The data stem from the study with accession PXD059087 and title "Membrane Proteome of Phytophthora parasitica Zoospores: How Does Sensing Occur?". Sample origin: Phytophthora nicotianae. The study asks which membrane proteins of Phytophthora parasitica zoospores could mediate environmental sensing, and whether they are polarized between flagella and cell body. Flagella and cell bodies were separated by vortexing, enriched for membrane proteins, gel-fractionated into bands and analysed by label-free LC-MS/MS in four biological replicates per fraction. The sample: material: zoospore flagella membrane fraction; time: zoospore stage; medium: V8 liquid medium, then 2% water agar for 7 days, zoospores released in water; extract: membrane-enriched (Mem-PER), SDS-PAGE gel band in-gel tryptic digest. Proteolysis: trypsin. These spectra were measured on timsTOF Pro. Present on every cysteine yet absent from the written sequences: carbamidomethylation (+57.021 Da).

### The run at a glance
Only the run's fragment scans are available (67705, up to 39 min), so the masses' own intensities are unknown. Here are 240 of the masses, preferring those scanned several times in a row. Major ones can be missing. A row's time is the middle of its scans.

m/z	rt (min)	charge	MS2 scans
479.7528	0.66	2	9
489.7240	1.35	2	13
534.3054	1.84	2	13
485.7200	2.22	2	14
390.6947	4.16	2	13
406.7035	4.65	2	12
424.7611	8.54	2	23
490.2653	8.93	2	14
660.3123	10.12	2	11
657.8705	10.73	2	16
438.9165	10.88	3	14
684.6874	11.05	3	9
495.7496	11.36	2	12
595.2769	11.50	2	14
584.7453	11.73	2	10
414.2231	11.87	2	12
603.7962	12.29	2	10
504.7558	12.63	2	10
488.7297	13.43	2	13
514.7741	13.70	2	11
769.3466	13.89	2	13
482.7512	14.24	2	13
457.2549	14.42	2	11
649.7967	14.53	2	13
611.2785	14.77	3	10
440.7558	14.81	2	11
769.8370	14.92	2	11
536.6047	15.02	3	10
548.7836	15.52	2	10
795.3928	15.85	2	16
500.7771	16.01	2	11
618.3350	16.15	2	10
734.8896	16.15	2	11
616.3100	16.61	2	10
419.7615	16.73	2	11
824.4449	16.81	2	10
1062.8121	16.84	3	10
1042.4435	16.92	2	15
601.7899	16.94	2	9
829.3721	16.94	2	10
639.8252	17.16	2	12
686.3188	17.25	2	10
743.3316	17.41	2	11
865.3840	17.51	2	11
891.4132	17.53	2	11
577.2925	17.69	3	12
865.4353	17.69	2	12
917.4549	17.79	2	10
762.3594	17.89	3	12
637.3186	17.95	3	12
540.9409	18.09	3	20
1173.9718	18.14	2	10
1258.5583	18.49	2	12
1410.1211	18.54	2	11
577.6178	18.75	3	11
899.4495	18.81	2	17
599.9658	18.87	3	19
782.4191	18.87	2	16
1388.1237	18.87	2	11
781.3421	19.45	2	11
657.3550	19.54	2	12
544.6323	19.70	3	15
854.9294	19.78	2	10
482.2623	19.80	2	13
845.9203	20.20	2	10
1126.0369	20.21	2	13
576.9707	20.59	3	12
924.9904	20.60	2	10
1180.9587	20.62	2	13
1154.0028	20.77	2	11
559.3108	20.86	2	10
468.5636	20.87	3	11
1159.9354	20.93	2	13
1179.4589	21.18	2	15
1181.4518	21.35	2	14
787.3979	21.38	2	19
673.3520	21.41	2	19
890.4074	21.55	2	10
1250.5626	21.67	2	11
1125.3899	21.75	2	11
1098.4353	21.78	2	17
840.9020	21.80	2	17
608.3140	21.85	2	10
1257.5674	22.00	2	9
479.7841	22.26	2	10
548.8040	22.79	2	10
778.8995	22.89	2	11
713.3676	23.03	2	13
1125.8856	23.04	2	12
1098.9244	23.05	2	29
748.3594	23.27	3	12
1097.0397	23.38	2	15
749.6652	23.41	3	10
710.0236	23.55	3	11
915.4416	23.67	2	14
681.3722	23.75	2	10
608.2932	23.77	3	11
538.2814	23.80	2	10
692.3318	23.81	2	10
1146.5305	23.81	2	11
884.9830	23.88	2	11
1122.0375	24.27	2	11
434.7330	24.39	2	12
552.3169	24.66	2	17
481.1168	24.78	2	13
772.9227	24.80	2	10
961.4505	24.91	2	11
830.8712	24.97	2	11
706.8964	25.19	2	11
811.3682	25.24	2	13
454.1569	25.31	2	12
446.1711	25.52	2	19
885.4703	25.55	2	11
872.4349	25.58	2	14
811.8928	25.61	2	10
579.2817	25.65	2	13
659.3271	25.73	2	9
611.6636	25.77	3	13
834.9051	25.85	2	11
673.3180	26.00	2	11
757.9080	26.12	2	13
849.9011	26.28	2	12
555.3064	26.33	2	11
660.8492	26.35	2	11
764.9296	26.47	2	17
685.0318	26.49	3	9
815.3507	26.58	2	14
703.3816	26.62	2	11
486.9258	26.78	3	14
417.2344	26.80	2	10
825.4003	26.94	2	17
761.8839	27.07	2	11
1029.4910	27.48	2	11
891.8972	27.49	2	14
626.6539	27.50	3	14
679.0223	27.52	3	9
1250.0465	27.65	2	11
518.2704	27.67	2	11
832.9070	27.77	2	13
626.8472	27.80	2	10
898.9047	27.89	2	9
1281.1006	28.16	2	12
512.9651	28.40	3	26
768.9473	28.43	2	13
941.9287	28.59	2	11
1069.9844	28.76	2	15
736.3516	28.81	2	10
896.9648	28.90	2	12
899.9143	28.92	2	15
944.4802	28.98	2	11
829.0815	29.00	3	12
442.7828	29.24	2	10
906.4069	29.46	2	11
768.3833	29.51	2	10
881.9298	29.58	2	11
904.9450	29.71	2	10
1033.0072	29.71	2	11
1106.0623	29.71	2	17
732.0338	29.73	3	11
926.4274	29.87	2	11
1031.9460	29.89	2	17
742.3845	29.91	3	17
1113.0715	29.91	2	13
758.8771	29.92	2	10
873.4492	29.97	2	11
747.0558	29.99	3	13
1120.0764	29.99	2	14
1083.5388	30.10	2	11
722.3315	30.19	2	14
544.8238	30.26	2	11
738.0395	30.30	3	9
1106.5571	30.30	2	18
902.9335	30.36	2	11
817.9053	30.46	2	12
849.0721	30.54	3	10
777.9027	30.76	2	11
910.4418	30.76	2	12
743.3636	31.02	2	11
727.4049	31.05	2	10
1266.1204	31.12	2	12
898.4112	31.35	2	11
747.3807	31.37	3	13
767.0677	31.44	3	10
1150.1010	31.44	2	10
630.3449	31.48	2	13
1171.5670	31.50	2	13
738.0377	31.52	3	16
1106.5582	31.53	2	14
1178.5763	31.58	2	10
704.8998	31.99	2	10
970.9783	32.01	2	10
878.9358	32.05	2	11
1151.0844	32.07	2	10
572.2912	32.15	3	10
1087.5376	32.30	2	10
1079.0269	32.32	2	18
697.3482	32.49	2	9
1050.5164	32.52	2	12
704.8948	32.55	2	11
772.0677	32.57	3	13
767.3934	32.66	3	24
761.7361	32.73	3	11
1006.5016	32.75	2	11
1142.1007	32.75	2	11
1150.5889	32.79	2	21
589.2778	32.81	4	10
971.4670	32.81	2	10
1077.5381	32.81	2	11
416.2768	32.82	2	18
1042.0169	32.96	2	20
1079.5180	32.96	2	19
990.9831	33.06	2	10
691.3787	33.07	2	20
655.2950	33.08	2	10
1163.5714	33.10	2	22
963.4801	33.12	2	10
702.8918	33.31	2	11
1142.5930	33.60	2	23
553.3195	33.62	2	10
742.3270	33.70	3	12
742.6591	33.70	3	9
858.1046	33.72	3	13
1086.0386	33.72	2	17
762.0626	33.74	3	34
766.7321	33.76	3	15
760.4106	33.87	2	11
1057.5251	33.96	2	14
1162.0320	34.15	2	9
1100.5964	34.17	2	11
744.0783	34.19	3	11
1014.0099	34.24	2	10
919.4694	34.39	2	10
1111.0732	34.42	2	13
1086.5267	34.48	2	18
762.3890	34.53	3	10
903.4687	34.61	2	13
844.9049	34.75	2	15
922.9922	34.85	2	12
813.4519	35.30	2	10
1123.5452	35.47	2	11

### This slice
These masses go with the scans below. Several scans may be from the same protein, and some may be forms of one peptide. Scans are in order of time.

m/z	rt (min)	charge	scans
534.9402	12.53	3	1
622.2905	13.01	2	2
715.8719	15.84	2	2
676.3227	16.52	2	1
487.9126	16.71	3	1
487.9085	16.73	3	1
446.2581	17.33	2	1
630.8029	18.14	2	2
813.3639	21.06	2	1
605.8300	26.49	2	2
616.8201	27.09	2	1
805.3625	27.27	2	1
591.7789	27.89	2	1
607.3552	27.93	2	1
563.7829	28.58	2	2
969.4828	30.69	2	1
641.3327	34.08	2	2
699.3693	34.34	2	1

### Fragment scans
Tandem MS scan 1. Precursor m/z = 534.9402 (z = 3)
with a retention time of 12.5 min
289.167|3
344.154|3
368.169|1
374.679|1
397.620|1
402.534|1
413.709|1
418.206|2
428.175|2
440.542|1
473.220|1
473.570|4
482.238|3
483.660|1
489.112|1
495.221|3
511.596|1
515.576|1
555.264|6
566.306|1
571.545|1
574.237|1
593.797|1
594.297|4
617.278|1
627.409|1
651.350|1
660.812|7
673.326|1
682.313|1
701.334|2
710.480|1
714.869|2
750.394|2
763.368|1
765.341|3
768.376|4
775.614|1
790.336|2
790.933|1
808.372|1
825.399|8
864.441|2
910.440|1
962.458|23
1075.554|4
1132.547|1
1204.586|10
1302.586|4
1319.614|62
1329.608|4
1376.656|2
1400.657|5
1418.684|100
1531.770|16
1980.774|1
Best match: ALVDEIHGNVHENR
Estimated probability: 99%
Source protein: Equilibrative Nucleoside Transporter (ENT) Family (AM587_10007195, A0A0W8CIH9)
Explained peaks:
289.167|3 [n/a]
344.154|3 [n/a]
368.169|1 [n/a]
374.679|1 [n/a]
397.620|1 [n/a]
402.534|1 [n/a]
413.709|1 [n/a]
418.206|2 [y3]
428.175|2 [n/a]
440.542|1 [y11+++]
473.220|1 [y8-NH3++]
473.570|4 [n/a]
482.238|3 [n/a]
483.660|1 [n/a]
489.112|1 [n/a]
495.221|3 [int. DEIH]
511.596|1 [n/a]
515.576|1 [n/a]
555.264|6 [y4]
566.306|1 [n/a]
571.545|1 [n/a]
574.237|1 [n/a]
593.797|1 [y10-H2O++]
594.297|4 [n/a]
617.278|1 [n/a]
627.409|1 [n/a]
651.350|1 [n/a]
660.812|7 [n/a]
673.326|1 [n/a]
682.313|1 [n/a]
701.334|2 [y12-NH3++]
710.480|1 [n/a]
714.869|2 [n/a]
750.394|2 [n/a]
763.368|1 [n/a]
765.341|3 [n/a]
768.376|4 [y6]
775.614|1 [n/a]
790.336|2 [n/a]
790.933|1 [n/a]
808.372|1 [y7-NH3]
825.399|8 [y7]
864.441|2 [n/a]
910.440|1 [n/a]
962.458|23 [y8]
1075.554|4 [n/a]
1132.547|1 [n/a]
1204.586|10 [y10]
1302.586|4 [y11-NH3]
1319.614|62 [y11]
1329.608|4 [n/a]
1376.656|2 [n/a]
1400.657|5 [n/a]
1418.684|100 [y12]
1531.770|16 [y13]
1980.774|1 [n/a]

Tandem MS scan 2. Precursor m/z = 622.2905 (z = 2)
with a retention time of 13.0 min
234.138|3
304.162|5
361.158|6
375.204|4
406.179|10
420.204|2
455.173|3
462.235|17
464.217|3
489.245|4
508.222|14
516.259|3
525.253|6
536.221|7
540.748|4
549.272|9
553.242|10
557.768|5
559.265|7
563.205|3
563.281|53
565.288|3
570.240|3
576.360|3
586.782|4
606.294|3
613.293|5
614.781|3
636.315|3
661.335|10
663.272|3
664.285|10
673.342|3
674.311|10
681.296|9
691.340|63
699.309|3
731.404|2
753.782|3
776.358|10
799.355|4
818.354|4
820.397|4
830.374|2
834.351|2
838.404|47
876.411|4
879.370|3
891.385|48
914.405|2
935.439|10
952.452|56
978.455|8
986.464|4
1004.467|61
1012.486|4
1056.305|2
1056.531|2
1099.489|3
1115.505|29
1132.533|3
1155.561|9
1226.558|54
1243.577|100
Best match: AGYNFQTSAER
Estimated probability: 99%
Source protein: Actin (AM587_10005936, W2M1N7)
Explained peaks:
234.138|3 [n/a]
304.162|5 [y2]
361.158|6 [n/a]
375.204|4 [y3]
406.179|10 [b4]
420.204|2 [n/a]
455.173|3 [n/a]
462.235|17 [y4]
464.217|3 [int. FQTS]
489.245|4 [n/a]
508.222|14 [n/a]
516.259|3 [n/a]
525.253|6 [n/a]
536.221|7 [b5-NH3]
540.748|4 [n/a]
549.272|9 [n/a]
553.242|10 [b5]
557.768|5 [n/a]
559.265|7 [n/a]
563.205|3 [n/a]
563.281|53 [y5]
565.288|3 [n/a]
570.240|3 [n/a]
576.360|3 [n/a]
586.782|4 [n/a]
606.294|3 [n/a]
613.293|5 [precursor-H2O++]
614.781|3 [n/a]
636.315|3 [n/a]
661.335|10 [n/a]
663.272|3 [n/a]
664.285|10 [b6-NH3]
673.342|3 [n/a]
674.311|10 [y6-NH3]
681.296|9 [b6]
691.340|63 [y6]
699.309|3 [n/a]
731.404|2 [n/a]
753.782|3 [n/a]
776.358|10 [n/a]
799.355|4 [n/a]
818.354|4 [n/a]
820.397|4 [y7-H2O]
830.374|2 [n/a]
834.351|2 [n/a]
838.404|47 [y7]
876.411|4 [n/a]
879.370|3 [n/a]
891.385|48 [n/a]
914.405|2 [n/a]
935.439|10 [y8-NH3]
952.452|56 [y8]
978.455|8 [n/a]
986.464|4 [n/a]
1004.467|61 [n/a]
1012.486|4 [n/a]
1056.305|2 [n/a]
1056.531|2 [n/a]
1099.489|3 [n/a]
1115.505|29 [y9]
1132.533|3 [n/a]
1155.561|9 [n/a]
1226.558|54 [n/a]
1243.577|100 [precursor]

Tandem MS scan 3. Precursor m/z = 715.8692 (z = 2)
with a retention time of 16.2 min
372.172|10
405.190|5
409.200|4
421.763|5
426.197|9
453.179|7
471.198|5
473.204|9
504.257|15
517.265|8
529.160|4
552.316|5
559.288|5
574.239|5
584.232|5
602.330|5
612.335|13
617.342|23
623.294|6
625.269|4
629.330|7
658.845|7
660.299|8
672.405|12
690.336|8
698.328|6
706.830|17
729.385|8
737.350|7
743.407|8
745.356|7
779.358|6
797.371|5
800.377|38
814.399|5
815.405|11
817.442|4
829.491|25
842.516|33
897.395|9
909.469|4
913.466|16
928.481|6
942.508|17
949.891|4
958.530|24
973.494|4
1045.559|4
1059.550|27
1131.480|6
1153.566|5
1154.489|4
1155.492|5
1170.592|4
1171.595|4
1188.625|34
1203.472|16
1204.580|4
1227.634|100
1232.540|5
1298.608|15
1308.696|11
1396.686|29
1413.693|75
Best match: NQETEIVINNTR
Estimated probability: 90%
Source protein: Dynein-1, subspecies f (AM587_10017436, A0A0W8CJY9)
Explained peaks:
372.172|10 [n/a]
405.190|5 [n/a]
409.200|4 [n/a]
421.763|5 [n/a]
426.197|9 [n/a]
453.179|7 [n/a]
471.198|5 [n/a]
473.204|9 [b4]
504.257|15 [y4]
517.265|8 [n/a]
529.160|4 [n/a]
552.316|5 [n/a]
559.288|5 [n/a]
574.239|5 [n/a]
584.232|5 [b5-H2O]
602.330|5 [n/a]
612.335|13 [n/a]
617.342|23 [y5]
623.294|6 [n/a]
625.269|4 [n/a]
629.330|7 [n/a]
658.845|7 [y11++]
660.299|8 [n/a]
672.405|12 [n/a]
690.336|8 [n/a]
698.328|6 [n/a]
706.830|17 [n/a]
729.385|8 [n/a]
737.350|7 [n/a]
743.407|8 [n/a]
745.356|7 [n/a]
779.358|6 [n/a]
797.371|5 [b7-NH3]
800.377|38 [n/a]
814.399|5 [b7]
815.405|11 [n/a]
817.442|4 [n/a]
829.491|25 [y7]
842.516|33 [n/a]
897.395|9 [n/a]
909.469|4 [b8-H2O]
913.466|16 [n/a]
928.481|6 [n/a]
942.508|17 [n/a]
949.891|4 [n/a]
958.530|24 [y8]
973.494|4 [n/a]
1045.559|4 [n/a]
1059.550|27 [n/a]
1131.480|6 [n/a]
1153.566|5 [n/a]
1154.489|4 [n/a]
1155.492|5 [n/a]
1170.592|4 [y10-H2O]
1171.595|4 [y10-NH3]
1188.625|34 [y10]
1203.472|16 [n/a]
1204.580|4 [n/a]
1227.634|100 [n/a]
1232.540|5 [n/a]
1298.608|15 [n/a]
1308.696|11 [n/a]
1396.686|29 [n/a]
1413.693|75 [n/a]
Further peaks fit a co-eluting peptide: TTSNLIPPSDAADK (2+), giving b5 517.265, y8 800.377, y9 913.466, y12 1227.634

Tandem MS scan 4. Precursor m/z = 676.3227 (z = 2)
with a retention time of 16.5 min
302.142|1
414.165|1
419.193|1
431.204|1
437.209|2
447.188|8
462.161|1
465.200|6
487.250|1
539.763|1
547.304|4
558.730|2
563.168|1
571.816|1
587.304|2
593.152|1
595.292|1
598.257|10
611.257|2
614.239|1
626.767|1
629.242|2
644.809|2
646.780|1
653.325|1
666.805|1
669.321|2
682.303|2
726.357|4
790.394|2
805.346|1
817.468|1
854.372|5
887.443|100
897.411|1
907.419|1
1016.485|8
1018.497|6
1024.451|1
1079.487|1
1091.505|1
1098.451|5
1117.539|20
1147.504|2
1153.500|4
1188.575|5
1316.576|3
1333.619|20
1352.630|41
Best match: YATEPNEICVR
Estimated probability: 99%
Source protein: Dynein-1, subspecies f (AM587_10017436, A0A0W8CJY9)
Explained peaks:
302.142|1 [n/a]
414.165|1 [n/a]
419.193|1 [n/a]
431.204|1 [n/a]
437.209|2 [n/a]
447.188|8 [b4-H2O]
462.161|1 [n/a]
465.200|6 [b4]
487.250|1 [n/a]
539.763|1 [n/a]
547.304|4 [y4]
558.730|2 [n/a]
563.168|1 [n/a]
571.816|1 [n/a]
587.304|2 [n/a]
593.152|1 [n/a]
595.292|1 [n/a]
598.257|10 [n/a]
611.257|2 [n/a]
614.239|1 [n/a]
626.767|1 [n/a]
629.242|2 [n/a]
644.809|2 [n/a]
646.780|1 [n/a]
653.325|1 [n/a]
666.805|1 [n/a]
669.321|2 [n/a]
682.303|2 [n/a]
726.357|4 [n/a]
790.394|2 [y6]
805.346|1 [b7]
817.468|1 [n/a]
854.372|5 [n/a]
887.443|100 [y7]
897.411|1 [n/a]
907.419|1 [n/a]
1016.485|8 [y8]
1018.497|6 [n/a]
1024.451|1 [n/a]
1079.487|1 [n/a]
1091.505|1 [n/a]
1098.451|5 [n/a]
1117.539|20 [y9]
1147.504|2 [n/a]
1153.500|4 [n/a]
1188.575|5 [y10]
1316.576|3 [n/a]
1333.619|20 [n/a]
1352.630|41 [n/a]

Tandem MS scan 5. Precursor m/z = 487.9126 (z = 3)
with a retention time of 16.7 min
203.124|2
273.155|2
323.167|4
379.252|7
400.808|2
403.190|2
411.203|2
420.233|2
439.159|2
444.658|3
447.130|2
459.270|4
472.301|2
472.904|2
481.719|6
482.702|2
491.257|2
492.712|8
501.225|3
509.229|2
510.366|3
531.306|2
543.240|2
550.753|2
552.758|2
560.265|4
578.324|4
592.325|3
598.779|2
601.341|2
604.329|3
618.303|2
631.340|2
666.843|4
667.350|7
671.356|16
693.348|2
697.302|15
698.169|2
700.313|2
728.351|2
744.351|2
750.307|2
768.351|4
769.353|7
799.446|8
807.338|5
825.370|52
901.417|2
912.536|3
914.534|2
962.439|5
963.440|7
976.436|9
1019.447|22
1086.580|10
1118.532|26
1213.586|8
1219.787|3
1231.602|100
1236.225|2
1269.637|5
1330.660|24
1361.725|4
Best match: MVLVGHGAGGYNMR
Estimated probability: 99%
Source protein: Equilibrative Nucleoside Transporter (ENT) Family (AM587_10007195, A0A0W8CIH9)
Explained peaks:
203.124|2 [a2]
273.155|2 [n/a]
323.167|4 [n/a]
379.252|7 [n/a]
400.808|2 [n/a]
403.190|2 [n/a]
411.203|2 [y12+++]
420.233|2 [n/a]
439.159|2 [n/a]
444.658|3 [n/a]
447.130|2 [n/a]
459.270|4 [n/a]
472.301|2 [n/a]
472.904|2 [n/a]
481.719|6 [y9++]
482.702|2 [n/a]
491.257|2 [n/a]
492.712|8 [n/a]
501.225|3 [n/a]
509.229|2 [n/a]
510.366|3 [n/a]
531.306|2 [n/a]
543.240|2 [n/a]
550.753|2 [n/a]
552.758|2 [n/a]
560.265|4 [n/a]
578.324|4 [n/a]
592.325|3 [n/a]
598.779|2 [n/a]
601.341|2 [n/a]
604.329|3 [n/a]
618.303|2 [n/a]
631.340|2 [n/a]
666.843|4 [n/a]
667.350|7 [n/a]
671.356|16 [n/a]
693.348|2 [n/a]
697.302|15 [y6]
698.169|2 [n/a]
700.313|2 [n/a]
728.351|2 [n/a]
744.351|2 [n/a]
750.307|2 [n/a]
768.351|4 [y7]
769.353|7 [n/a]
799.446|8 [n/a]
807.338|5 [n/a]
825.370|52 [y8]
901.417|2 [n/a]
912.536|3 [n/a]
914.534|2 [n/a]
962.439|5 [y9]
963.440|7 [n/a]
976.436|9 [n/a]
1019.447|22 [y10]
1086.580|10 [n/a]
1118.532|26 [y11]
1213.586|8 [n/a]
1219.787|3 [n/a]
1231.602|100 [y12]
1236.225|2 [n/a]
1269.637|5 [n/a]
1330.660|24 [y13]
1361.725|4 [n/a]

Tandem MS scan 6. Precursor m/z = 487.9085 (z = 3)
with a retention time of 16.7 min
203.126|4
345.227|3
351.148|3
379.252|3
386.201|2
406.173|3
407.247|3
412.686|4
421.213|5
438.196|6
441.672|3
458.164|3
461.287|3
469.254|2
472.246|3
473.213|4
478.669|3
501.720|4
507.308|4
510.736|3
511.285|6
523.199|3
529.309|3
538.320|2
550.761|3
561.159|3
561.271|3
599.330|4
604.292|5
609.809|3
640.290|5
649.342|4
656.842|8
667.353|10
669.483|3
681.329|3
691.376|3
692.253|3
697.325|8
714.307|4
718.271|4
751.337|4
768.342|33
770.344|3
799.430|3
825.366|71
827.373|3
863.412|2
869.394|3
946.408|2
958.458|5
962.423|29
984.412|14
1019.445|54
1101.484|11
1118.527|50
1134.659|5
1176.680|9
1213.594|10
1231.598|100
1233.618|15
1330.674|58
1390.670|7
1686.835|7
The same precursor as scan 5 and at about the same time. Shared peaks include scan 5's y7, y8, y9, y10, y11, y12 and y13.
Best match: MVLVGHGAGGYNMR
Estimated probability: 99%
Source protein: Equilibrative Nucleoside Transporter (ENT) Family (AM587_10007195, A0A0W8CIH9)
Explained peaks:
203.126|4 [n/a]
345.227|3 [n/a]
351.148|3 [n/a]
379.252|3 [n/a]
386.201|2 [n/a]
406.173|3 [n/a]
407.247|3 [n/a]
412.686|4 [n/a]
421.213|5 [n/a]
438.196|6 [n/a]
441.672|3 [n/a]
458.164|3 [n/a]
461.287|3 [n/a]
469.254|2 [n/a]
472.246|3 [n/a]
473.213|4 [n/a]
478.669|3 [n/a]
501.720|4 [y10-NH3++]
507.308|4 [n/a]
510.736|3 [n/a]
511.285|6 [n/a]
523.199|3 [n/a]
529.309|3 [n/a]
538.320|2 [n/a]
550.761|3 [n/a]
561.159|3 [n/a]
561.271|3 [n/a]
599.330|4 [n/a]
604.292|5 [n/a]
609.809|3 [n/a]
640.290|5 [y5]
649.342|4 [n/a]
656.842|8 [n/a]
667.353|10 [n/a]
669.483|3 [n/a]
681.329|3 [n/a]
691.376|3 [n/a]
692.253|3 [n/a]
697.325|8 [n/a]
714.307|4 [n/a]
718.271|4 [n/a]
751.337|4 [n/a]
768.342|33 [y7]
770.344|3 [n/a]
799.430|3 [n/a]
825.366|71 [y8]
827.373|3 [n/a]
863.412|2 [n/a]
869.394|3 [n/a]
946.408|2 [n/a]
958.458|5 [n/a]
962.423|29 [y9]
984.412|14 [n/a]
1019.445|54 [y10]
1101.484|11 [y11-NH3]
1118.527|50 [y11]
1134.659|5 [n/a]
1176.680|9 [n/a]
1213.594|10 [n/a]
1231.598|100 [y12]
1233.618|15 [n/a]
1330.674|58 [y13]
1390.670|7 [n/a]
1686.835|7 [n/a]

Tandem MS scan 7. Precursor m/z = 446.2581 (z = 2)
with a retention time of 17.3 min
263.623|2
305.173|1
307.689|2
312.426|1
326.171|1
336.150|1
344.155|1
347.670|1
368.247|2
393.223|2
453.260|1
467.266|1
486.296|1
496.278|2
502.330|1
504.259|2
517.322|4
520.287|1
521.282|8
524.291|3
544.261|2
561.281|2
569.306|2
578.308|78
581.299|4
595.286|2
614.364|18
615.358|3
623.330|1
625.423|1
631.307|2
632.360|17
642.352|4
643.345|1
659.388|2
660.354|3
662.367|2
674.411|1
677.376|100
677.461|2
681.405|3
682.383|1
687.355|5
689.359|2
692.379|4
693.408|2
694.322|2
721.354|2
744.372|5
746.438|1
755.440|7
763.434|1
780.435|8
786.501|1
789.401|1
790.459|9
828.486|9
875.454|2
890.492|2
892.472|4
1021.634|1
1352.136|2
Best match: TLVGQAFR
Estimated probability: 99%
Source protein: Uncharacterized protein (AM588_10001072, A0A0W8CPA7)
Explained peaks:
263.623|2 [n/a]
305.173|1 [n/a]
307.689|2 [n/a]
312.426|1 [n/a]
326.171|1 [n/a]
336.150|1 [n/a]
344.155|1 [n/a]
347.670|1 [n/a]
368.247|2 [n/a]
393.223|2 [y3]
453.260|1 [n/a]
467.266|1 [n/a]
486.296|1 [n/a]
496.278|2 [n/a]
502.330|1 [n/a]
504.259|2 [y4-NH3]
517.322|4 [n/a]
520.287|1 [n/a]
521.282|8 [y4]
524.291|3 [n/a]
544.261|2 [n/a]
561.281|2 [y5-NH3]
569.306|2 [n/a]
578.308|78 [y5]
581.299|4 [n/a]
595.286|2 [n/a]
614.364|18 [n/a]
615.358|3 [n/a]
623.330|1 [n/a]
625.423|1 [n/a]
631.307|2 [n/a]
632.360|17 [n/a]
642.352|4 [n/a]
643.345|1 [n/a]
659.388|2 [n/a]
660.354|3 [y6-NH3]
662.367|2 [n/a]
674.411|1 [n/a]
677.376|100 [y6]
677.461|2 [n/a]
681.405|3 [n/a]
682.383|1 [n/a]
687.355|5 [n/a]
689.359|2 [n/a]
692.379|4 [n/a]
693.408|2 [n/a]
694.322|2 [n/a]
721.354|2 [n/a]
744.372|5 [n/a]
746.438|1 [n/a]
755.440|7 [n/a]
763.434|1 [n/a]
780.435|8 [n/a]
786.501|1 [n/a]
789.401|1 [n/a]
790.459|9 [y7]
828.486|9 [n/a]
875.454|2 [n/a]
890.492|2 [n/a]
892.472|4 [n/a]
1021.634|1 [n/a]
1352.136|2 [n/a]

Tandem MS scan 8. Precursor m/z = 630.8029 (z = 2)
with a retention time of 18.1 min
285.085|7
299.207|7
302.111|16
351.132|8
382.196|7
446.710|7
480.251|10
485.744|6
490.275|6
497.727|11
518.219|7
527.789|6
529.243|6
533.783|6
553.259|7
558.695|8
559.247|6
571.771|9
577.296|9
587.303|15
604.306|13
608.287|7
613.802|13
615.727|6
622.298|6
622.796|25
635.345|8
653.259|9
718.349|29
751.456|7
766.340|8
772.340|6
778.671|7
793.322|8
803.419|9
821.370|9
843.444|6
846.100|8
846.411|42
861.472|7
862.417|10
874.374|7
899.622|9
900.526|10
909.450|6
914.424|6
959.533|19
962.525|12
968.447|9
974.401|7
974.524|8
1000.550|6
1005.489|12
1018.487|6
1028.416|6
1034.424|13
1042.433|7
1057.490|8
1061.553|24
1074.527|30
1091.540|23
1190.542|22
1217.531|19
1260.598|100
Best match: WDIQNNTVDR
Estimated probability: 99%
Source protein: Dynein-1, subspecies f (AM587_10017436, A0A0W8CJY9)
Explained peaks:
285.085|7 [n/a]
299.207|7 [n/a]
302.111|16 [b2]
351.132|8 [n/a]
382.196|7 [n/a]
446.710|7 [n/a]
480.251|10 [y8++]
485.744|6 [n/a]
490.275|6 [n/a]
497.727|11 [n/a]
518.219|7 [n/a]
527.789|6 [n/a]
529.243|6 [n/a]
533.783|6 [n/a]
553.259|7 [n/a]
558.695|8 [n/a]
559.247|6 [n/a]
571.771|9 [n/a]
577.296|9 [n/a]
587.303|15 [n/a]
604.306|13 [y5]
608.287|7 [n/a]
613.802|13 [n/a]
615.727|6 [n/a]
622.298|6 [precursor-NH3++]
622.796|25 [n/a]
635.345|8 [n/a]
653.259|9 [n/a]
718.349|29 [y6]
751.456|7 [n/a]
766.340|8 [n/a]
772.340|6 [n/a]
778.671|7 [n/a]
793.322|8 [n/a]
803.419|9 [n/a]
821.370|9 [n/a]
843.444|6 [n/a]
846.100|8 [n/a]
846.411|42 [y7]
861.472|7 [n/a]
862.417|10 [n/a]
874.374|7 [n/a]
899.622|9 [n/a]
900.526|10 [n/a]
909.450|6 [n/a]
914.424|6 [n/a]
959.533|19 [n/a]
962.525|12 [n/a]
968.447|9 [n/a]
974.401|7 [n/a]
974.524|8 [n/a]
1000.550|6 [n/a]
1005.489|12 [n/a]
1018.487|6 [n/a]
1028.416|6 [n/a]
1034.424|13 [n/a]
1042.433|7 [n/a]
1057.490|8 [y9-NH3]
1061.553|24 [n/a]
1074.527|30 [y9]
1091.540|23 [n/a]
1190.542|22 [n/a]
1217.531|19 [n/a]
1260.598|100 [precursor]

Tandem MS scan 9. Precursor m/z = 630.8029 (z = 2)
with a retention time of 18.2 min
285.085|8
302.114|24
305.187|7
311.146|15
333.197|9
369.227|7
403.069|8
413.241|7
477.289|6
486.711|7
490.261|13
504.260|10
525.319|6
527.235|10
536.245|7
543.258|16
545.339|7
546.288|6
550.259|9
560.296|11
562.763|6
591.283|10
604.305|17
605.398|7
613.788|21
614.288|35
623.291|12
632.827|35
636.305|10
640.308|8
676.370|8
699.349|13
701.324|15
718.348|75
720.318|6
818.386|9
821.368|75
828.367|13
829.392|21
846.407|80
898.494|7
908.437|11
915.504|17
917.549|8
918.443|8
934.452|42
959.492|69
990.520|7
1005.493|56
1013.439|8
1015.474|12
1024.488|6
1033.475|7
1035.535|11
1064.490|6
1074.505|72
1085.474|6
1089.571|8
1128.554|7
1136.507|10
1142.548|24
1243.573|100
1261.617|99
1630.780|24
Same precursor as scan 8 and at about the same time. Recurring here: that scan's b2, y5, y6 and y7.
Best match: WDIQNNTVDR
Estimated probability: 99%
Source protein: Dynein-1, subspecies f (AM587_10017436, A0A0W8CJY9)
Explained peaks:
285.085|8 [n/a]
302.114|24 [b2]
305.187|7 [n/a]
311.146|15 [n/a]
333.197|9 [n/a]
369.227|7 [n/a]
403.069|8 [n/a]
413.241|7 [n/a]
477.289|6 [n/a]
486.711|7 [n/a]
490.261|13 [y4]
504.260|10 [n/a]
525.319|6 [n/a]
527.235|10 [n/a]
536.245|7 [n/a]
543.258|16 [b4]
545.339|7 [n/a]
546.288|6 [n/a]
550.259|9 [n/a]
560.296|11 [n/a]
562.763|6 [n/a]
591.283|10 [n/a]
604.305|17 [y5]
605.398|7 [n/a]
613.788|21 [n/a]
614.288|35 [n/a]
623.291|12 [n/a]
632.827|35 [n/a]
636.305|10 [n/a]
640.308|8 [n/a]
676.370|8 [n/a]
699.349|13 [n/a]
701.324|15 [y6-NH3]
718.348|75 [y6]
720.318|6 [n/a]
818.386|9 [n/a]
821.368|75 [n/a]
828.367|13 [n/a]
829.392|21 [n/a]
846.407|80 [y7]
898.494|7 [n/a]
908.437|11 [n/a]
915.504|17 [n/a]
917.549|8 [n/a]
918.443|8 [n/a]
934.452|42 [n/a]
959.492|69 [y8]
990.520|7 [n/a]
1005.493|56 [n/a]
1013.439|8 [n/a]
1015.474|12 [n/a]
1024.488|6 [n/a]
1033.475|7 [n/a]
1035.535|11 [n/a]
1064.490|6 [n/a]
1074.505|72 [n/a]
1085.474|6 [n/a]
1089.571|8 [n/a]
1128.554|7 [n/a]
1136.507|10 [n/a]
1142.548|24 [n/a]
1243.573|100 [n/a]
1261.617|99 [n/a]
1630.780|24 [n/a]

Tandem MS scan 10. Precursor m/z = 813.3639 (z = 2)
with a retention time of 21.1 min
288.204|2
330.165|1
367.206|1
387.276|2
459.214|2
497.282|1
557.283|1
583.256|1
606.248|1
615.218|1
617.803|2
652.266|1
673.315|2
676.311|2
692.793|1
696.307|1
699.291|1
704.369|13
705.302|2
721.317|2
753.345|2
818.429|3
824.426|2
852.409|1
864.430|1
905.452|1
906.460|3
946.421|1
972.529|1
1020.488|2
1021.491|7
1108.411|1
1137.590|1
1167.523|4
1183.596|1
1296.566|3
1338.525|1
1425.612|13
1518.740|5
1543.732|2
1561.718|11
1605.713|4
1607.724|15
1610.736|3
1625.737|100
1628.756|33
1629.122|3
Best match: SLEEM[+15.9949]DSNGEMVLR
Estimated probability: 99%
Source protein: Equilibrative Nucleoside Transporter (ENT) Family (AM587_10007195, A0A0W8CIH9)
Explained peaks:
288.204|2 [y2]
330.165|1 [b3]
367.206|1 [n/a]
387.276|2 [y3]
459.214|2 [b4]
497.282|1 [n/a]
557.283|1 [n/a]
583.256|1 [n/a]
606.248|1 [b5]
615.218|1 [n/a]
617.803|2 [n/a]
652.266|1 [n/a]
673.315|2 [n/a]
676.311|2 [n/a]
692.793|1 [n/a]
696.307|1 [n/a]
699.291|1 [n/a]
704.369|13 [y6]
705.302|2 [n/a]
721.317|2 [n/a]
753.345|2 [n/a]
818.429|3 [y7]
824.426|2 [n/a]
852.409|1 [n/a]
864.430|1 [n/a]
905.452|1 [y8]
906.460|3 [n/a]
946.421|1 [n/a]
972.529|1 [n/a]
1020.488|2 [y9]
1021.491|7 [n/a]
1108.411|1 [b10]
1137.590|1 [n/a]
1167.523|4 [y10]
1183.596|1 [n/a]
1296.566|3 [y11]
1338.525|1 [b12]
1425.612|13 [y12]
1518.740|5 [n/a]
1543.732|2 [n/a]
1561.718|11 [n/a]
1605.713|4 [n/a]
1607.724|15 [n/a]
1610.736|3 [n/a]
1625.737|100 [precursor]
1628.756|33 [n/a]
1629.122|3 [n/a]

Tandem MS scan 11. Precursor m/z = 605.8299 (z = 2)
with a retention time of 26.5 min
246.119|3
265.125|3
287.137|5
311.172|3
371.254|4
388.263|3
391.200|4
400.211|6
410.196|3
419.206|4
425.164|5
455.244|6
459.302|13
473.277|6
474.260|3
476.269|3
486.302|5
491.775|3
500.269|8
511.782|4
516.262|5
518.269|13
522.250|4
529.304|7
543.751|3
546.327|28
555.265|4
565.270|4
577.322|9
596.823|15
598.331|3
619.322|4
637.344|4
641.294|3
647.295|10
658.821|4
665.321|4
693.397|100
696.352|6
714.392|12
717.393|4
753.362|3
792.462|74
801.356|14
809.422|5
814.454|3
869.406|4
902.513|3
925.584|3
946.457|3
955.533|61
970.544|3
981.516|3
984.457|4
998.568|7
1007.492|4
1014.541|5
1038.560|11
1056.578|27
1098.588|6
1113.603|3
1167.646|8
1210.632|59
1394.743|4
Best match: GPTYVFSAQLK
Estimated probability: 99%
Source protein: Dynein-1, subspecies f (AM587_10017436, A0A0W8CJY9)
Explained peaks:
246.119|3 [n/a]
265.125|3 [n/a]
287.137|5 [int. SAQ]
311.172|3 [n/a]
371.254|4 [n/a]
388.263|3 [y3]
391.200|4 [n/a]
400.211|6 [n/a]
410.196|3 [n/a]
419.206|4 [n/a]
425.164|5 [n/a]
455.244|6 [n/a]
459.302|13 [y4]
473.277|6 [n/a]
474.260|3 [n/a]
476.269|3 [n/a]
486.302|5 [n/a]
491.775|3 [n/a]
500.269|8 [n/a]
511.782|4 [n/a]
516.262|5 [n/a]
518.269|13 [b5]
522.250|4 [n/a]
529.304|7 [y5-NH3]
543.751|3 [n/a]
546.327|28 [y5]
555.265|4 [n/a]
565.270|4 [n/a]
577.322|9 [y10++]
596.823|15 [precursor-H2O++]
598.331|3 [n/a]
619.322|4 [n/a]
637.344|4 [n/a]
641.294|3 [n/a]
647.295|10 [n/a]
658.821|4 [n/a]
665.321|4 [b6]
693.397|100 [y6]
696.352|6 [n/a]
714.392|12 [n/a]
717.393|4 [n/a]
753.362|3 [n/a]
792.462|74 [y7]
801.356|14 [n/a]
809.422|5 [n/a]
814.454|3 [n/a]
869.406|4 [n/a]
902.513|3 [n/a]
925.584|3 [n/a]
946.457|3 [n/a]
955.533|61 [y8]
970.544|3 [n/a]
981.516|3 [n/a]
984.457|4 [n/a]
998.568|7 [n/a]
1007.492|4 [n/a]
1014.541|5 [n/a]
1038.560|11 [y9-H2O]
1056.578|27 [y9]
1098.588|6 [n/a]
1113.603|3 [n/a]
1167.646|8 [n/a]
1210.632|59 [n/a]
1394.743|4 [n/a]

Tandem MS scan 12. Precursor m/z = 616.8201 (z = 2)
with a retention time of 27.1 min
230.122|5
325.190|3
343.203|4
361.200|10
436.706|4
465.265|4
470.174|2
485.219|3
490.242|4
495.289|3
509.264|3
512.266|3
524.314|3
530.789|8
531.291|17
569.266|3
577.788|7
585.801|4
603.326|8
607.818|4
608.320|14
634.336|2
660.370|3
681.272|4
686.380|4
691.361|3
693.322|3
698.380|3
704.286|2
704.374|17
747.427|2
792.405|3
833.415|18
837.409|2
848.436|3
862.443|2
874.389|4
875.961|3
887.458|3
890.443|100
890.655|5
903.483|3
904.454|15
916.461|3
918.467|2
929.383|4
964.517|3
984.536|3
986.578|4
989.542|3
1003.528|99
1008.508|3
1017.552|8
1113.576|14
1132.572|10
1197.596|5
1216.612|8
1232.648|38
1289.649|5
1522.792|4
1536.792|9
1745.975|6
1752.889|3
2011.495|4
Best match: TQLGETLEWR
Estimated probability: 99%
Source protein: Phosphatidylinositol transfer protein SFH5 (AM587_10014463, W2GVK1)
Explained peaks:
230.122|5 [n/a]
325.190|3 [b3-H2O]
343.203|4 [b3]
361.200|10 [y2]
436.706|4 [n/a]
465.265|4 [n/a]
470.174|2 [n/a]
485.219|3 [n/a]
490.242|4 [y3]
495.289|3 [n/a]
509.264|3 [n/a]
512.266|3 [n/a]
524.314|3 [n/a]
530.789|8 [n/a]
531.291|17 [n/a]
569.266|3 [n/a]
577.788|7 [n/a]
585.801|4 [n/a]
603.326|8 [y4]
607.818|4 [precursor-H2O++]
608.320|14 [n/a]
634.336|2 [n/a]
660.370|3 [n/a]
681.272|4 [n/a]
686.380|4 [n/a]
691.361|3 [n/a]
693.322|3 [n/a]
698.380|3 [n/a]
704.286|2 [n/a]
704.374|17 [y5]
747.427|2 [n/a]
792.405|3 [n/a]
833.415|18 [y6]
837.409|2 [n/a]
848.436|3 [n/a]
862.443|2 [n/a]
874.389|4 [n/a]
875.961|3 [n/a]
887.458|3 [n/a]
890.443|100 [y7]
890.655|5 [n/a]
903.483|3 [n/a]
904.454|15 [n/a]
916.461|3 [n/a]
918.467|2 [n/a]
929.383|4 [n/a]
964.517|3 [n/a]
984.536|3 [n/a]
986.578|4 [n/a]
989.542|3 [n/a]
1003.528|99 [y8]
1008.508|3 [n/a]
1017.552|8 [n/a]
1113.576|14 [y9-H2O]
1132.572|10 [n/a]
1197.596|5 [n/a]
1216.612|8 [n/a]
1232.648|38 [n/a]
1289.649|5 [n/a]
1522.792|4 [n/a]
1536.792|9 [n/a]
1745.975|6 [n/a]
1752.889|3 [n/a]
2011.495|4 [n/a]

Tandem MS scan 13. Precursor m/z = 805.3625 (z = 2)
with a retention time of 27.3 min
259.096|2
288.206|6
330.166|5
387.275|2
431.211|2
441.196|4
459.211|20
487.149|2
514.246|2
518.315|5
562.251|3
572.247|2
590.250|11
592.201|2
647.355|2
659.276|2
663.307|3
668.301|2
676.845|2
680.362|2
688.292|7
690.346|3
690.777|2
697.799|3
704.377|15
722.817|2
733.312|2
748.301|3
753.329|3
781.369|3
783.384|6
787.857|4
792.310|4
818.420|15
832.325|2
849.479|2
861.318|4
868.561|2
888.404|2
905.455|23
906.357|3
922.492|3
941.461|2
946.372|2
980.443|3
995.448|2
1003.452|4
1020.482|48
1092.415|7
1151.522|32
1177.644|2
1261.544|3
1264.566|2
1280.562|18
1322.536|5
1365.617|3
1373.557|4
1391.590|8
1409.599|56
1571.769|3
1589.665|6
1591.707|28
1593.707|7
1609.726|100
Relative to scan 10, the neutral mass is about 16.00 Da lighter. The peaks in common include that scan's b3, b4, y2, y3, y6, y7, y8 and y9. Moved by the same mass: that scan's b5 to 590.250, b10 to 1092.415, b12 to 1322.536, y10 to 1151.522, y11 to 1280.562.
Best match: SLEEMDSNGEMVLR
Estimated probability: 99%
Source protein: Equilibrative Nucleoside Transporter (ENT) Family (AM587_10007195, A0A0W8CIH9)
Explained peaks:
259.096|2 [n/a]
288.206|6 [y2]
330.166|5 [b3]
387.275|2 [y3]
431.211|2 [n/a]
441.196|4 [b4-H2O]
459.211|20 [b4]
487.149|2 [n/a]
514.246|2 [n/a]
518.315|5 [y4]
562.251|3 [n/a]
572.247|2 [b5-H2O]
590.250|11 [b5]
592.201|2 [n/a]
647.355|2 [y5]
659.276|2 [n/a]
663.307|3 [n/a]
668.301|2 [n/a]
676.845|2 [n/a]
680.362|2 [n/a]
688.292|7 [n/a]
690.346|3 [n/a]
690.777|2 [n/a]
697.799|3 [n/a]
704.377|15 [y6]
722.817|2 [n/a]
733.312|2 [n/a]
748.301|3 [n/a]
753.329|3 [y13-NH3++]
781.369|3 [n/a]
783.384|6 [n/a]
787.857|4 [n/a]
792.310|4 [b7]
818.420|15 [y7]
832.325|2 [n/a]
849.479|2 [n/a]
861.318|4 [n/a]
868.561|2 [n/a]
888.404|2 [n/a]
905.455|23 [y8]
906.357|3 [b8]
922.492|3 [n/a]
941.461|2 [n/a]
946.372|2 [n/a]
980.443|3 [n/a]
995.448|2 [n/a]
1003.452|4 [y9-NH3]
1020.482|48 [y9]
1092.415|7 [b10]
1151.522|32 [y10]
1177.644|2 [n/a]
1261.544|3 [n/a]
1264.566|2 [n/a]
1280.562|18 [y11]
1322.536|5 [b12]
1365.617|3 [n/a]
1373.557|4 [n/a]
1391.590|8 [y12-H2O]
1409.599|56 [y12]
1571.769|3 [n/a]
1589.665|6 [n/a]
1591.707|28 [n/a]
1593.707|7 [n/a]
1609.726|100 [precursor]

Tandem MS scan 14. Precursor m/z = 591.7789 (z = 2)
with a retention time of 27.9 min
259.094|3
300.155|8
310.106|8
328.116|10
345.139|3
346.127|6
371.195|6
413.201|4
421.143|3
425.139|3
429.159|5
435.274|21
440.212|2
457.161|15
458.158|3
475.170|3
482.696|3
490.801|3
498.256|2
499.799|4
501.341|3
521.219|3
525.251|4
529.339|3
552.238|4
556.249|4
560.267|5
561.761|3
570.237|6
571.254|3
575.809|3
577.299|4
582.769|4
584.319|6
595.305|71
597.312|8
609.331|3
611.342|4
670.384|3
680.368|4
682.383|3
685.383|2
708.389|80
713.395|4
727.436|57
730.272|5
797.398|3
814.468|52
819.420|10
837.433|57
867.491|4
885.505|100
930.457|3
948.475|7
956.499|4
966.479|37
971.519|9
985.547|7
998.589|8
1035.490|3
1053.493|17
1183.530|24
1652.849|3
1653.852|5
Best match: ESEELCFLR
Estimated probability: 99%
Source protein: Mitogen-activated protein kinase 3 (AM588_10007388, A0A0W8DP73)
Explained peaks:
259.094|3 [int. EE]
300.155|8 [n/a]
310.106|8 [n/a]
328.116|10 [b3-H2O]
345.139|3 [n/a]
346.127|6 [b3]
371.195|6 [n/a]
413.201|4 [n/a]
421.143|3 [n/a]
425.139|3 [n/a]
429.159|5 [n/a]
435.274|21 [y3]
440.212|2 [n/a]
457.161|15 [b4-H2O]
458.158|3 [n/a]
475.170|3 [b4]
482.696|3 [n/a]
490.801|3 [n/a]
498.256|2 [n/a]
499.799|4 [n/a]
501.341|3 [n/a]
521.219|3 [n/a]
525.251|4 [n/a]
529.339|3 [n/a]
552.238|4 [n/a]
556.249|4 [n/a]
560.267|5 [n/a]
561.761|3 [n/a]
570.237|6 [n/a]
571.254|3 [n/a]
575.809|3 [n/a]
577.299|4 [y4-H2O]
582.769|4 [precursor-H2O++]
584.319|6 [n/a]
595.305|71 [y4]
597.312|8 [n/a]
609.331|3 [n/a]
611.342|4 [n/a]
670.384|3 [n/a]
680.368|4 [n/a]
682.383|3 [n/a]
685.383|2 [n/a]
708.389|80 [y5]
713.395|4 [n/a]
727.436|57 [n/a]
730.272|5 [b6-H2O]
797.398|3 [n/a]
814.468|52 [n/a]
819.420|10 [y6-H2O]
837.433|57 [y6]
867.491|4 [n/a]
885.505|100 [n/a]
930.457|3 [n/a]
948.475|7 [y7-H2O]
956.499|4 [n/a]
966.479|37 [y7]
971.519|9 [n/a]
985.547|7 [n/a]
998.589|8 [n/a]
1035.490|3 [y8-H2O]
1053.493|17 [n/a]
1183.530|24 [n/a]
1652.849|3 [n/a]
1653.852|5 [n/a]

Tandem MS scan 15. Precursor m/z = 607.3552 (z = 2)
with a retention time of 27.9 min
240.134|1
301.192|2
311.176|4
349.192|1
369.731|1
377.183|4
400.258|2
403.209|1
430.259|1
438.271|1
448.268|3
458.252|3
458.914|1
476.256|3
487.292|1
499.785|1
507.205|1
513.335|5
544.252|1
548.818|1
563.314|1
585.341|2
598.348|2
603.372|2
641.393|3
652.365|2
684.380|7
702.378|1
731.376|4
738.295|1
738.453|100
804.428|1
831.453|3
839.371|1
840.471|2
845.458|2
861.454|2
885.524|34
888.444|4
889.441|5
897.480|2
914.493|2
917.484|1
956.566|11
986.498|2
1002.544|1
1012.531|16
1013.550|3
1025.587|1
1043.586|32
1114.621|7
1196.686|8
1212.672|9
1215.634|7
Best match: VASAFPQLVGPK
Estimated probability: 99%
Source protein: Dynein-1, subspecies f (AM587_10017436, A0A0W8CJY9)
Explained peaks:
240.134|1 [b3-H2O]
301.192|2 [y3]
311.176|4 [b4-H2O]
349.192|1 [n/a]
369.731|1 [y7++]
377.183|4 [int. ASAF]
400.258|2 [y4]
403.209|1 [n/a]
430.259|1 [n/a]
438.271|1 [int. PQLV]
448.268|3 [n/a]
458.252|3 [n/a]
458.914|1 [n/a]
476.256|3 [b5]
487.292|1 [n/a]
499.785|1 [n/a]
507.205|1 [n/a]
513.335|5 [y5]
544.252|1 [n/a]
548.818|1 [y11-H2O++]
563.314|1 [n/a]
585.341|2 [n/a]
598.348|2 [precursor-H2O++]
603.372|2 [n/a]
641.393|3 [y6]
652.365|2 [n/a]
684.380|7 [n/a]
702.378|1 [n/a]
731.376|4 [n/a]
738.295|1 [n/a]
738.453|100 [y7]
804.428|1 [n/a]
831.453|3 [n/a]
839.371|1 [n/a]
840.471|2 [n/a]
845.458|2 [n/a]
861.454|2 [n/a]
885.524|34 [y8]
888.444|4 [n/a]
889.441|5 [n/a]
897.480|2 [n/a]
914.493|2 [n/a]
917.484|1 [n/a]
956.566|11 [y9]
986.498|2 [n/a]
1002.544|1 [n/a]
1012.531|16 [n/a]
1013.550|3 [n/a]
1025.587|1 [y10-H2O]
1043.586|32 [y10]
1114.621|7 [y11]
1196.686|8 [n/a]
1212.672|9 [n/a]
1215.634|7 [n/a]

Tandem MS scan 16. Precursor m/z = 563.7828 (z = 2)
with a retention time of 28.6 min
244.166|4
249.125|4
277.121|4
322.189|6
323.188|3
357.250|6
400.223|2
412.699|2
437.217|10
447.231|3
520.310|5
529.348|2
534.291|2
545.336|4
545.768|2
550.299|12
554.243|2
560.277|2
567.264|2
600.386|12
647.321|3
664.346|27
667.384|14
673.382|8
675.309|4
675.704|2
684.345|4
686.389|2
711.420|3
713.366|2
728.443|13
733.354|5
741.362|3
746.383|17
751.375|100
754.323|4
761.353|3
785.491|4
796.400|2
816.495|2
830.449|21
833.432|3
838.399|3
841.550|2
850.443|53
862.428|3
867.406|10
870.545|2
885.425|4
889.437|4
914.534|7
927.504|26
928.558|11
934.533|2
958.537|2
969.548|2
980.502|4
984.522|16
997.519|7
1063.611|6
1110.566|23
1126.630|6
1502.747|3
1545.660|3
Best match: EFVSNLDFR
Estimated probability: 99%
Source protein: Uncharacterized protein (AM588_10001072, A0A0W8CPA7)
Explained peaks:
244.166|4 [n/a]
249.125|4 [a2]
277.121|4 [b2]
322.189|6 [y2]
323.188|3 [n/a]
357.250|6 [n/a]
400.223|2 [n/a]
412.699|2 [n/a]
437.217|10 [y3]
447.231|3 [n/a]
520.310|5 [n/a]
529.348|2 [n/a]
534.291|2 [n/a]
545.336|4 [n/a]
545.768|2 [n/a]
550.299|12 [y4]
554.243|2 [n/a]
560.277|2 [n/a]
567.264|2 [n/a]
600.386|12 [n/a]
647.321|3 [y5-NH3]
664.346|27 [y5]
667.384|14 [n/a]
673.382|8 [n/a]
675.309|4 [n/a]
675.704|2 [n/a]
684.345|4 [n/a]
686.389|2 [n/a]
711.420|3 [n/a]
713.366|2 [n/a]
728.443|13 [n/a]
733.354|5 [y6-H2O]
741.362|3 [n/a]
746.383|17 [n/a]
751.375|100 [y6]
754.323|4 [n/a]
761.353|3 [n/a]
785.491|4 [n/a]
796.400|2 [n/a]
816.495|2 [n/a]
830.449|21 [n/a]
833.432|3 [y7-NH3]
838.399|3 [n/a]
841.550|2 [n/a]
850.443|53 [y7]
862.428|3 [n/a]
867.406|10 [n/a]
870.545|2 [n/a]
885.425|4 [n/a]
889.437|4 [n/a]
914.534|7 [n/a]
927.504|26 [n/a]
928.558|11 [n/a]
934.533|2 [n/a]
958.537|2 [n/a]
969.548|2 [n/a]
980.502|4 [y8-NH3]
984.522|16 [n/a]
997.519|7 [y8]
1063.611|6 [n/a]
1110.566|23 [n/a]
1126.630|6 [n/a]
1502.747|3 [n/a]
1545.660|3 [n/a]

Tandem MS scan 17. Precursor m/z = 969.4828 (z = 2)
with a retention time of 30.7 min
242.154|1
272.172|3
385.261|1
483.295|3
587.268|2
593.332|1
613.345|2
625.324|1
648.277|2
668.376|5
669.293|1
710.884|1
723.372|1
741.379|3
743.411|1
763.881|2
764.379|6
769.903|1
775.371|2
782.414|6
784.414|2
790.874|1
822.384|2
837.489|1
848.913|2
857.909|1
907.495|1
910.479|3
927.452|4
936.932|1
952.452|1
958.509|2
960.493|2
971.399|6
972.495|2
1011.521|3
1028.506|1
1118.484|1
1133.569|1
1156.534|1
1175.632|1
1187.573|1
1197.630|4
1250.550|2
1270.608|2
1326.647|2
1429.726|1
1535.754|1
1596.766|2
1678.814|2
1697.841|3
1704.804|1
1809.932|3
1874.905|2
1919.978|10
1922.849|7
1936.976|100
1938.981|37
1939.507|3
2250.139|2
Best match: LQQLEEWTQNPADIPR
Estimated probability: 90%
Source protein: Dynein-1, subspecies f (AM587_10017436, A0A0W8CJY9)
Explained peaks:
242.154|1 [b2]
272.172|3 [y2]
385.261|1 [y3]
483.295|3 [b4]
587.268|2 [n/a]
593.332|1 [n/a]
613.345|2 [n/a]
625.324|1 [n/a]
648.277|2 [n/a]
668.376|5 [y6]
669.293|1 [n/a]
710.884|1 [n/a]
723.372|1 [b6-H2O]
741.379|3 [b6]
743.411|1 [n/a]
763.881|2 [n/a]
764.379|6 [n/a]
769.903|1 [n/a]
775.371|2 [n/a]
782.414|6 [y7]
784.414|2 [n/a]
790.874|1 [n/a]
822.384|2 [n/a]
837.489|1 [n/a]
848.913|2 [y14++]
857.909|1 [n/a]
907.495|1 [n/a]
910.479|3 [y8]
927.452|4 [b7]
936.932|1 [n/a]
952.452|1 [n/a]
958.509|2 [n/a]
960.493|2 [precursor-H2O++]
971.399|6 [n/a]
972.495|2 [n/a]
1011.521|3 [y9]
1028.506|1 [b8]
1118.484|1 [n/a]
1133.569|1 [n/a]
1156.534|1 [n/a]
1175.632|1 [n/a]
1187.573|1 [n/a]
1197.630|4 [n/a]
1250.550|2 [n/a]
1270.608|2 [b10]
1326.647|2 [y11]
1429.726|1 [n/a]
1535.754|1 [n/a]
1596.766|2 [n/a]
1678.814|2 [y14-H2O]
1697.841|3 [n/a]
1704.804|1 [n/a]
1809.932|3 [n/a]
1874.905|2 [n/a]
1919.978|10 [n/a]
1922.849|7 [n/a]
1936.976|100 [n/a]
1938.981|37 [n/a]
1939.507|3 [n/a]
2250.139|2 [n/a]

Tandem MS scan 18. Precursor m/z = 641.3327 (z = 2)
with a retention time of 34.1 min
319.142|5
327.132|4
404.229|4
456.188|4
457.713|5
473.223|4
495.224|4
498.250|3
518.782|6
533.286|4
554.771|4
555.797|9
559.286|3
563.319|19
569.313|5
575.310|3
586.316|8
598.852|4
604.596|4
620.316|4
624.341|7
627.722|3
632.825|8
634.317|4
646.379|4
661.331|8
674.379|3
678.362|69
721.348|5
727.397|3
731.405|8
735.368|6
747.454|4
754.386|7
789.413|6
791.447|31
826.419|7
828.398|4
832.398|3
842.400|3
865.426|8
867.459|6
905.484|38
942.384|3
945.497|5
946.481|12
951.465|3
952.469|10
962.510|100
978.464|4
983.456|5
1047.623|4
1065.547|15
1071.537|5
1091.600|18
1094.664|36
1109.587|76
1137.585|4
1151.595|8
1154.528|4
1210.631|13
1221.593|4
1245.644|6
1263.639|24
Best match: ATFGNLDQFLR
Estimated probability: 99%
Source protein: Phosphatidylinositol transfer protein SFH5 (AM587_10014463, W2GVK1)
Explained peaks:
319.142|5 [int. FGN]
327.132|4 [n/a]
404.229|4 [n/a]
456.188|4 [n/a]
457.713|5 [n/a]
473.223|4 [b5-H2O]
495.224|4 [n/a]
498.250|3 [n/a]
518.782|6 [n/a]
533.286|4 [n/a]
554.771|4 [n/a]
555.797|9 [n/a]
559.286|3 [n/a]
563.319|19 [n/a]
569.313|5 [n/a]
575.310|3 [n/a]
586.316|8 [n/a]
598.852|4 [n/a]
604.596|4 [n/a]
620.316|4 [n/a]
624.341|7 [n/a]
627.722|3 [n/a]
632.825|8 [precursor-NH3++]
634.317|4 [n/a]
646.379|4 [n/a]
661.331|8 [y5-NH3]
674.379|3 [n/a]
678.362|69 [y5]
721.348|5 [n/a]
727.397|3 [n/a]
731.405|8 [n/a]
735.368|6 [n/a]
747.454|4 [n/a]
754.386|7 [n/a]
789.413|6 [n/a]
791.447|31 [y6]
826.419|7 [n/a]
828.398|4 [n/a]
832.398|3 [n/a]
842.400|3 [n/a]
865.426|8 [n/a]
867.459|6 [n/a]
905.484|38 [y7]
942.384|3 [n/a]
945.497|5 [y8-NH3]
946.481|12 [n/a]
951.465|3 [n/a]
952.469|10 [n/a]
962.510|100 [y8]
978.464|4 [n/a]
983.456|5 [n/a]
1047.623|4 [n/a]
1065.547|15 [n/a]
1071.537|5 [n/a]
1091.600|18 [n/a]
1094.664|36 [n/a]
1109.587|76 [y9]
1137.585|4 [n/a]
1151.595|8 [n/a]
1154.528|4 [n/a]
1210.631|13 [y10]
1221.593|4 [n/a]
1245.644|6 [n/a]
1263.639|24 [n/a]

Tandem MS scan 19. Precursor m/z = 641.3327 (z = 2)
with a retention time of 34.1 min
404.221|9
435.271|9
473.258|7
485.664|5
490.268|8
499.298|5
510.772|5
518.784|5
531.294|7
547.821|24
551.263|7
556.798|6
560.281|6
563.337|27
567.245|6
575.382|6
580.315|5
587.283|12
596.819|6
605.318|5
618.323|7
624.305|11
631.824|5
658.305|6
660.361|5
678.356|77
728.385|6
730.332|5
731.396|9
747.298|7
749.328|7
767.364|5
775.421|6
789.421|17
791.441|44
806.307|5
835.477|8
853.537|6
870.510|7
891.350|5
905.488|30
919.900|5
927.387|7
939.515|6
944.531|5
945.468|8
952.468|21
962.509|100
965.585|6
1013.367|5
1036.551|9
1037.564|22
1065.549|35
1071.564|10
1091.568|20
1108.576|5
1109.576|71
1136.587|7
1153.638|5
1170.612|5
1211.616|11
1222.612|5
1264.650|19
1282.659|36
Same precursor as scan 18 and at about the same time. The peaks in common include that scan's y5, y6, y7, y8 and y9.
Best match: ATFGNLDQFLR
Estimated probability: 99%
Source protein: Phosphatidylinositol transfer protein SFH5 (AM587_10014463, W2GVK1)
Explained peaks:
404.221|9 [n/a]
435.271|9 [y3]
473.258|7 [n/a]
485.664|5 [n/a]
490.268|8 [n/a]
499.298|5 [n/a]
510.772|5 [n/a]
518.784|5 [n/a]
531.294|7 [n/a]
547.821|24 [n/a]
551.263|7 [n/a]
556.798|6 [n/a]
560.281|6 [n/a]
563.337|27 [y4]
567.245|6 [n/a]
575.382|6 [n/a]
580.315|5 [n/a]
587.283|12 [b6-NH3]
596.819|6 [y10-H2O++]
605.318|5 [n/a]
618.323|7 [n/a]
624.305|11 [n/a]
631.824|5 [n/a]
658.305|6 [n/a]
660.361|5 [n/a]
678.356|77 [y5]
728.385|6 [n/a]
730.332|5 [n/a]
731.396|9 [n/a]
747.298|7 [n/a]
749.328|7 [n/a]
767.364|5 [n/a]
775.421|6 [n/a]
789.421|17 [n/a]
791.441|44 [y6]
806.307|5 [n/a]
835.477|8 [n/a]
853.537|6 [n/a]
870.510|7 [n/a]
891.350|5 [n/a]
905.488|30 [y7]
919.900|5 [n/a]
927.387|7 [n/a]
939.515|6 [n/a]
944.531|5 [n/a]
945.468|8 [y8-NH3]
952.468|21 [n/a]
962.509|100 [y8]
965.585|6 [n/a]
1013.367|5 [n/a]
1036.551|9 [n/a]
1037.564|22 [n/a]
1065.549|35 [n/a]
1071.564|10 [n/a]
1091.568|20 [y9-H2O]
1108.576|5 [n/a]
1109.576|71 [y9]
1136.587|7 [n/a]
1153.638|5 [n/a]
1170.612|5 [n/a]
1211.616|11 [n/a]
1222.612|5 [n/a]
1264.650|19 [n/a]
1282.659|36 [n/a]

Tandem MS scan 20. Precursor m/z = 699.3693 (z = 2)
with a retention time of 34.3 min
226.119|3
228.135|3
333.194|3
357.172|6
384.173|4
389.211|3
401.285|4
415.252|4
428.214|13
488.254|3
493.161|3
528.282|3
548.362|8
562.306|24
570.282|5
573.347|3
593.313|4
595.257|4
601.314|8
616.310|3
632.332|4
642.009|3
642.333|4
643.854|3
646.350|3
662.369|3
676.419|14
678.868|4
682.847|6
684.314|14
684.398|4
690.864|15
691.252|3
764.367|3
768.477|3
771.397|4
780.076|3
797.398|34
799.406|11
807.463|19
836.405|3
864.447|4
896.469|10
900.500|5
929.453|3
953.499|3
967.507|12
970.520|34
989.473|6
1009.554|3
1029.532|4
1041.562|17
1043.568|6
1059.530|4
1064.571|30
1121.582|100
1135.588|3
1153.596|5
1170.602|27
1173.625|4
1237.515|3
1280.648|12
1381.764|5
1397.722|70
Best match: VQEAYMQFLLR
Estimated probability: 99%
Source protein: Dynein-1, subspecies f (AM587_10017436, A0A0W8CJY9)
Explained peaks:
226.119|3 [n/a]
228.135|3 [b2]
333.194|3 [n/a]
357.172|6 [b3]
384.173|4 [n/a]
389.211|3 [n/a]
401.285|4 [y3]
415.252|4 [n/a]
428.214|13 [b4]
488.254|3 [n/a]
493.161|3 [n/a]
528.282|3 [n/a]
548.362|8 [y4]
562.306|24 [n/a]
570.282|5 [n/a]
573.347|3 [n/a]
593.313|4 [n/a]
595.257|4 [n/a]
601.314|8 [n/a]
616.310|3 [n/a]
632.332|4 [n/a]
642.009|3 [n/a]
642.333|4 [n/a]
643.854|3 [n/a]
646.350|3 [n/a]
662.369|3 [n/a]
676.419|14 [y5]
678.868|4 [n/a]
682.847|6 [n/a]
684.314|14 [n/a]
684.398|4 [n/a]
690.864|15 [precursor-NH3++]
691.252|3 [n/a]
764.367|3 [n/a]
768.477|3 [n/a]
771.397|4 [n/a]
780.076|3 [n/a]
797.398|34 [n/a]
799.406|11 [n/a]
807.463|19 [y6]
836.405|3 [n/a]
864.447|4 [n/a]
896.469|10 [n/a]
900.500|5 [n/a]
929.453|3 [n/a]
953.499|3 [y7-NH3]
967.507|12 [n/a]
970.520|34 [y7]
989.473|6 [n/a]
1009.554|3 [n/a]
1029.532|4 [n/a]
1041.562|17 [y8]
1043.568|6 [n/a]
1059.530|4 [n/a]
1064.571|30 [n/a]
1121.582|100 [n/a]
1135.588|3 [n/a]
1153.596|5 [n/a]
1170.602|27 [y9]
1173.625|4 [n/a]
1237.515|3 [n/a]
1280.648|12 [y10-H2O]
1381.764|5 [n/a]
1397.722|70 [precursor]

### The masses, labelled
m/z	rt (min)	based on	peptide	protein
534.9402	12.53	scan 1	ALVDEIHGNVHENR	Equilibrative Nucleoside Transporter (ENT) Family (A0A0W8CIH9)
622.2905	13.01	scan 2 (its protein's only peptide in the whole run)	AGYNFQTSAER	Actin (W2M1N7) (rests on one peptide)
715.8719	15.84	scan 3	NQETEIVINNTR	Dynein-1, subspecies f (A0A0W8CJY9)
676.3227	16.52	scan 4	YATEPNEICVR	Dynein-1, subspecies f (A0A0W8CJY9)
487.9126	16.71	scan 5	MVLVGHGAGGYNMR	Equilibrative Nucleoside Transporter (ENT) Family (A0A0W8CIH9)
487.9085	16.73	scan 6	MVLVGHGAGGYNMR	Equilibrative Nucleoside Transporter (ENT) Family (A0A0W8CIH9)
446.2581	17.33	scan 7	TLVGQAFR	Uncharacterized protein (A0A0W8CPA7)
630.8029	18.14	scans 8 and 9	WDIQNNTVDR	Dynein-1, subspecies f (A0A0W8CJY9)
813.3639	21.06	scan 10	SLEEM[+15.9949]DSNGEMVLR	Equilibrative Nucleoside Transporter (ENT) Family (A0A0W8CIH9)
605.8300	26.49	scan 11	GPTYVFSAQLK	Dynein-1, subspecies f (A0A0W8CJY9)
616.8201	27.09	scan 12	TQLGETLEWR	Phosphatidylinositol transfer protein SFH5 (W2GVK1)
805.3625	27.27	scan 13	SLEEMDSNGEMVLR	Equilibrative Nucleoside Transporter (ENT) Family (A0A0W8CIH9)
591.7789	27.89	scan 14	ESEELCFLR	Mitogen-activated protein kinase 3 (A0A0W8DP73)
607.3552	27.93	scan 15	VASAFPQLVGPK	Dynein-1, subspecies f (A0A0W8CJY9)
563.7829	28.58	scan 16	EFVSNLDFR	Uncharacterized protein (A0A0W8CPA7)
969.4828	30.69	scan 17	LQQLEEWTQNPADIPR	Dynein-1, subspecies f (A0A0W8CJY9)
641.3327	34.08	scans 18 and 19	ATFGNLDQFLR	Phosphatidylinositol transfer protein SFH5 (W2GVK1)
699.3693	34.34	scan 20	VQEAYMQFLLR	Dynein-1, subspecies f (A0A0W8CJY9)

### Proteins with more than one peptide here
- Scans 1, 5, 6, 10 and 13: 3 peptides of Equilibrative Nucleoside Transporter (ENT) Family (AM587_10007195, A0A0W8CIH9). These scans cover residues 175-188, 230-243 and 385-398 of its 407 residues.
- Scans 3, 4, 8, 9, 11, 15, 17 and 20: 7 peptides of Dynein-1, subspecies f (AM587_10017436, A0A0W8CJY9). These scans cover residues 25-36, 41-51, 3702-3713, 3815-3825, 4391-4406, 4472-4481 and 4521-4531 of its 4551 residues.
- Scans 7 and 16: 2 peptides of Uncharacterized protein (AM588_10001072, A0A0W8CPA7). These scans cover residues 94-101 and 149-157 of its 218 residues.
- Scans 12, 18 and 19: 2 peptides of Phosphatidylinositol transfer protein SFH5 (AM587_10014463, W2GVK1). These scans cover residues 72-81 and 134-144 of its 287 residues.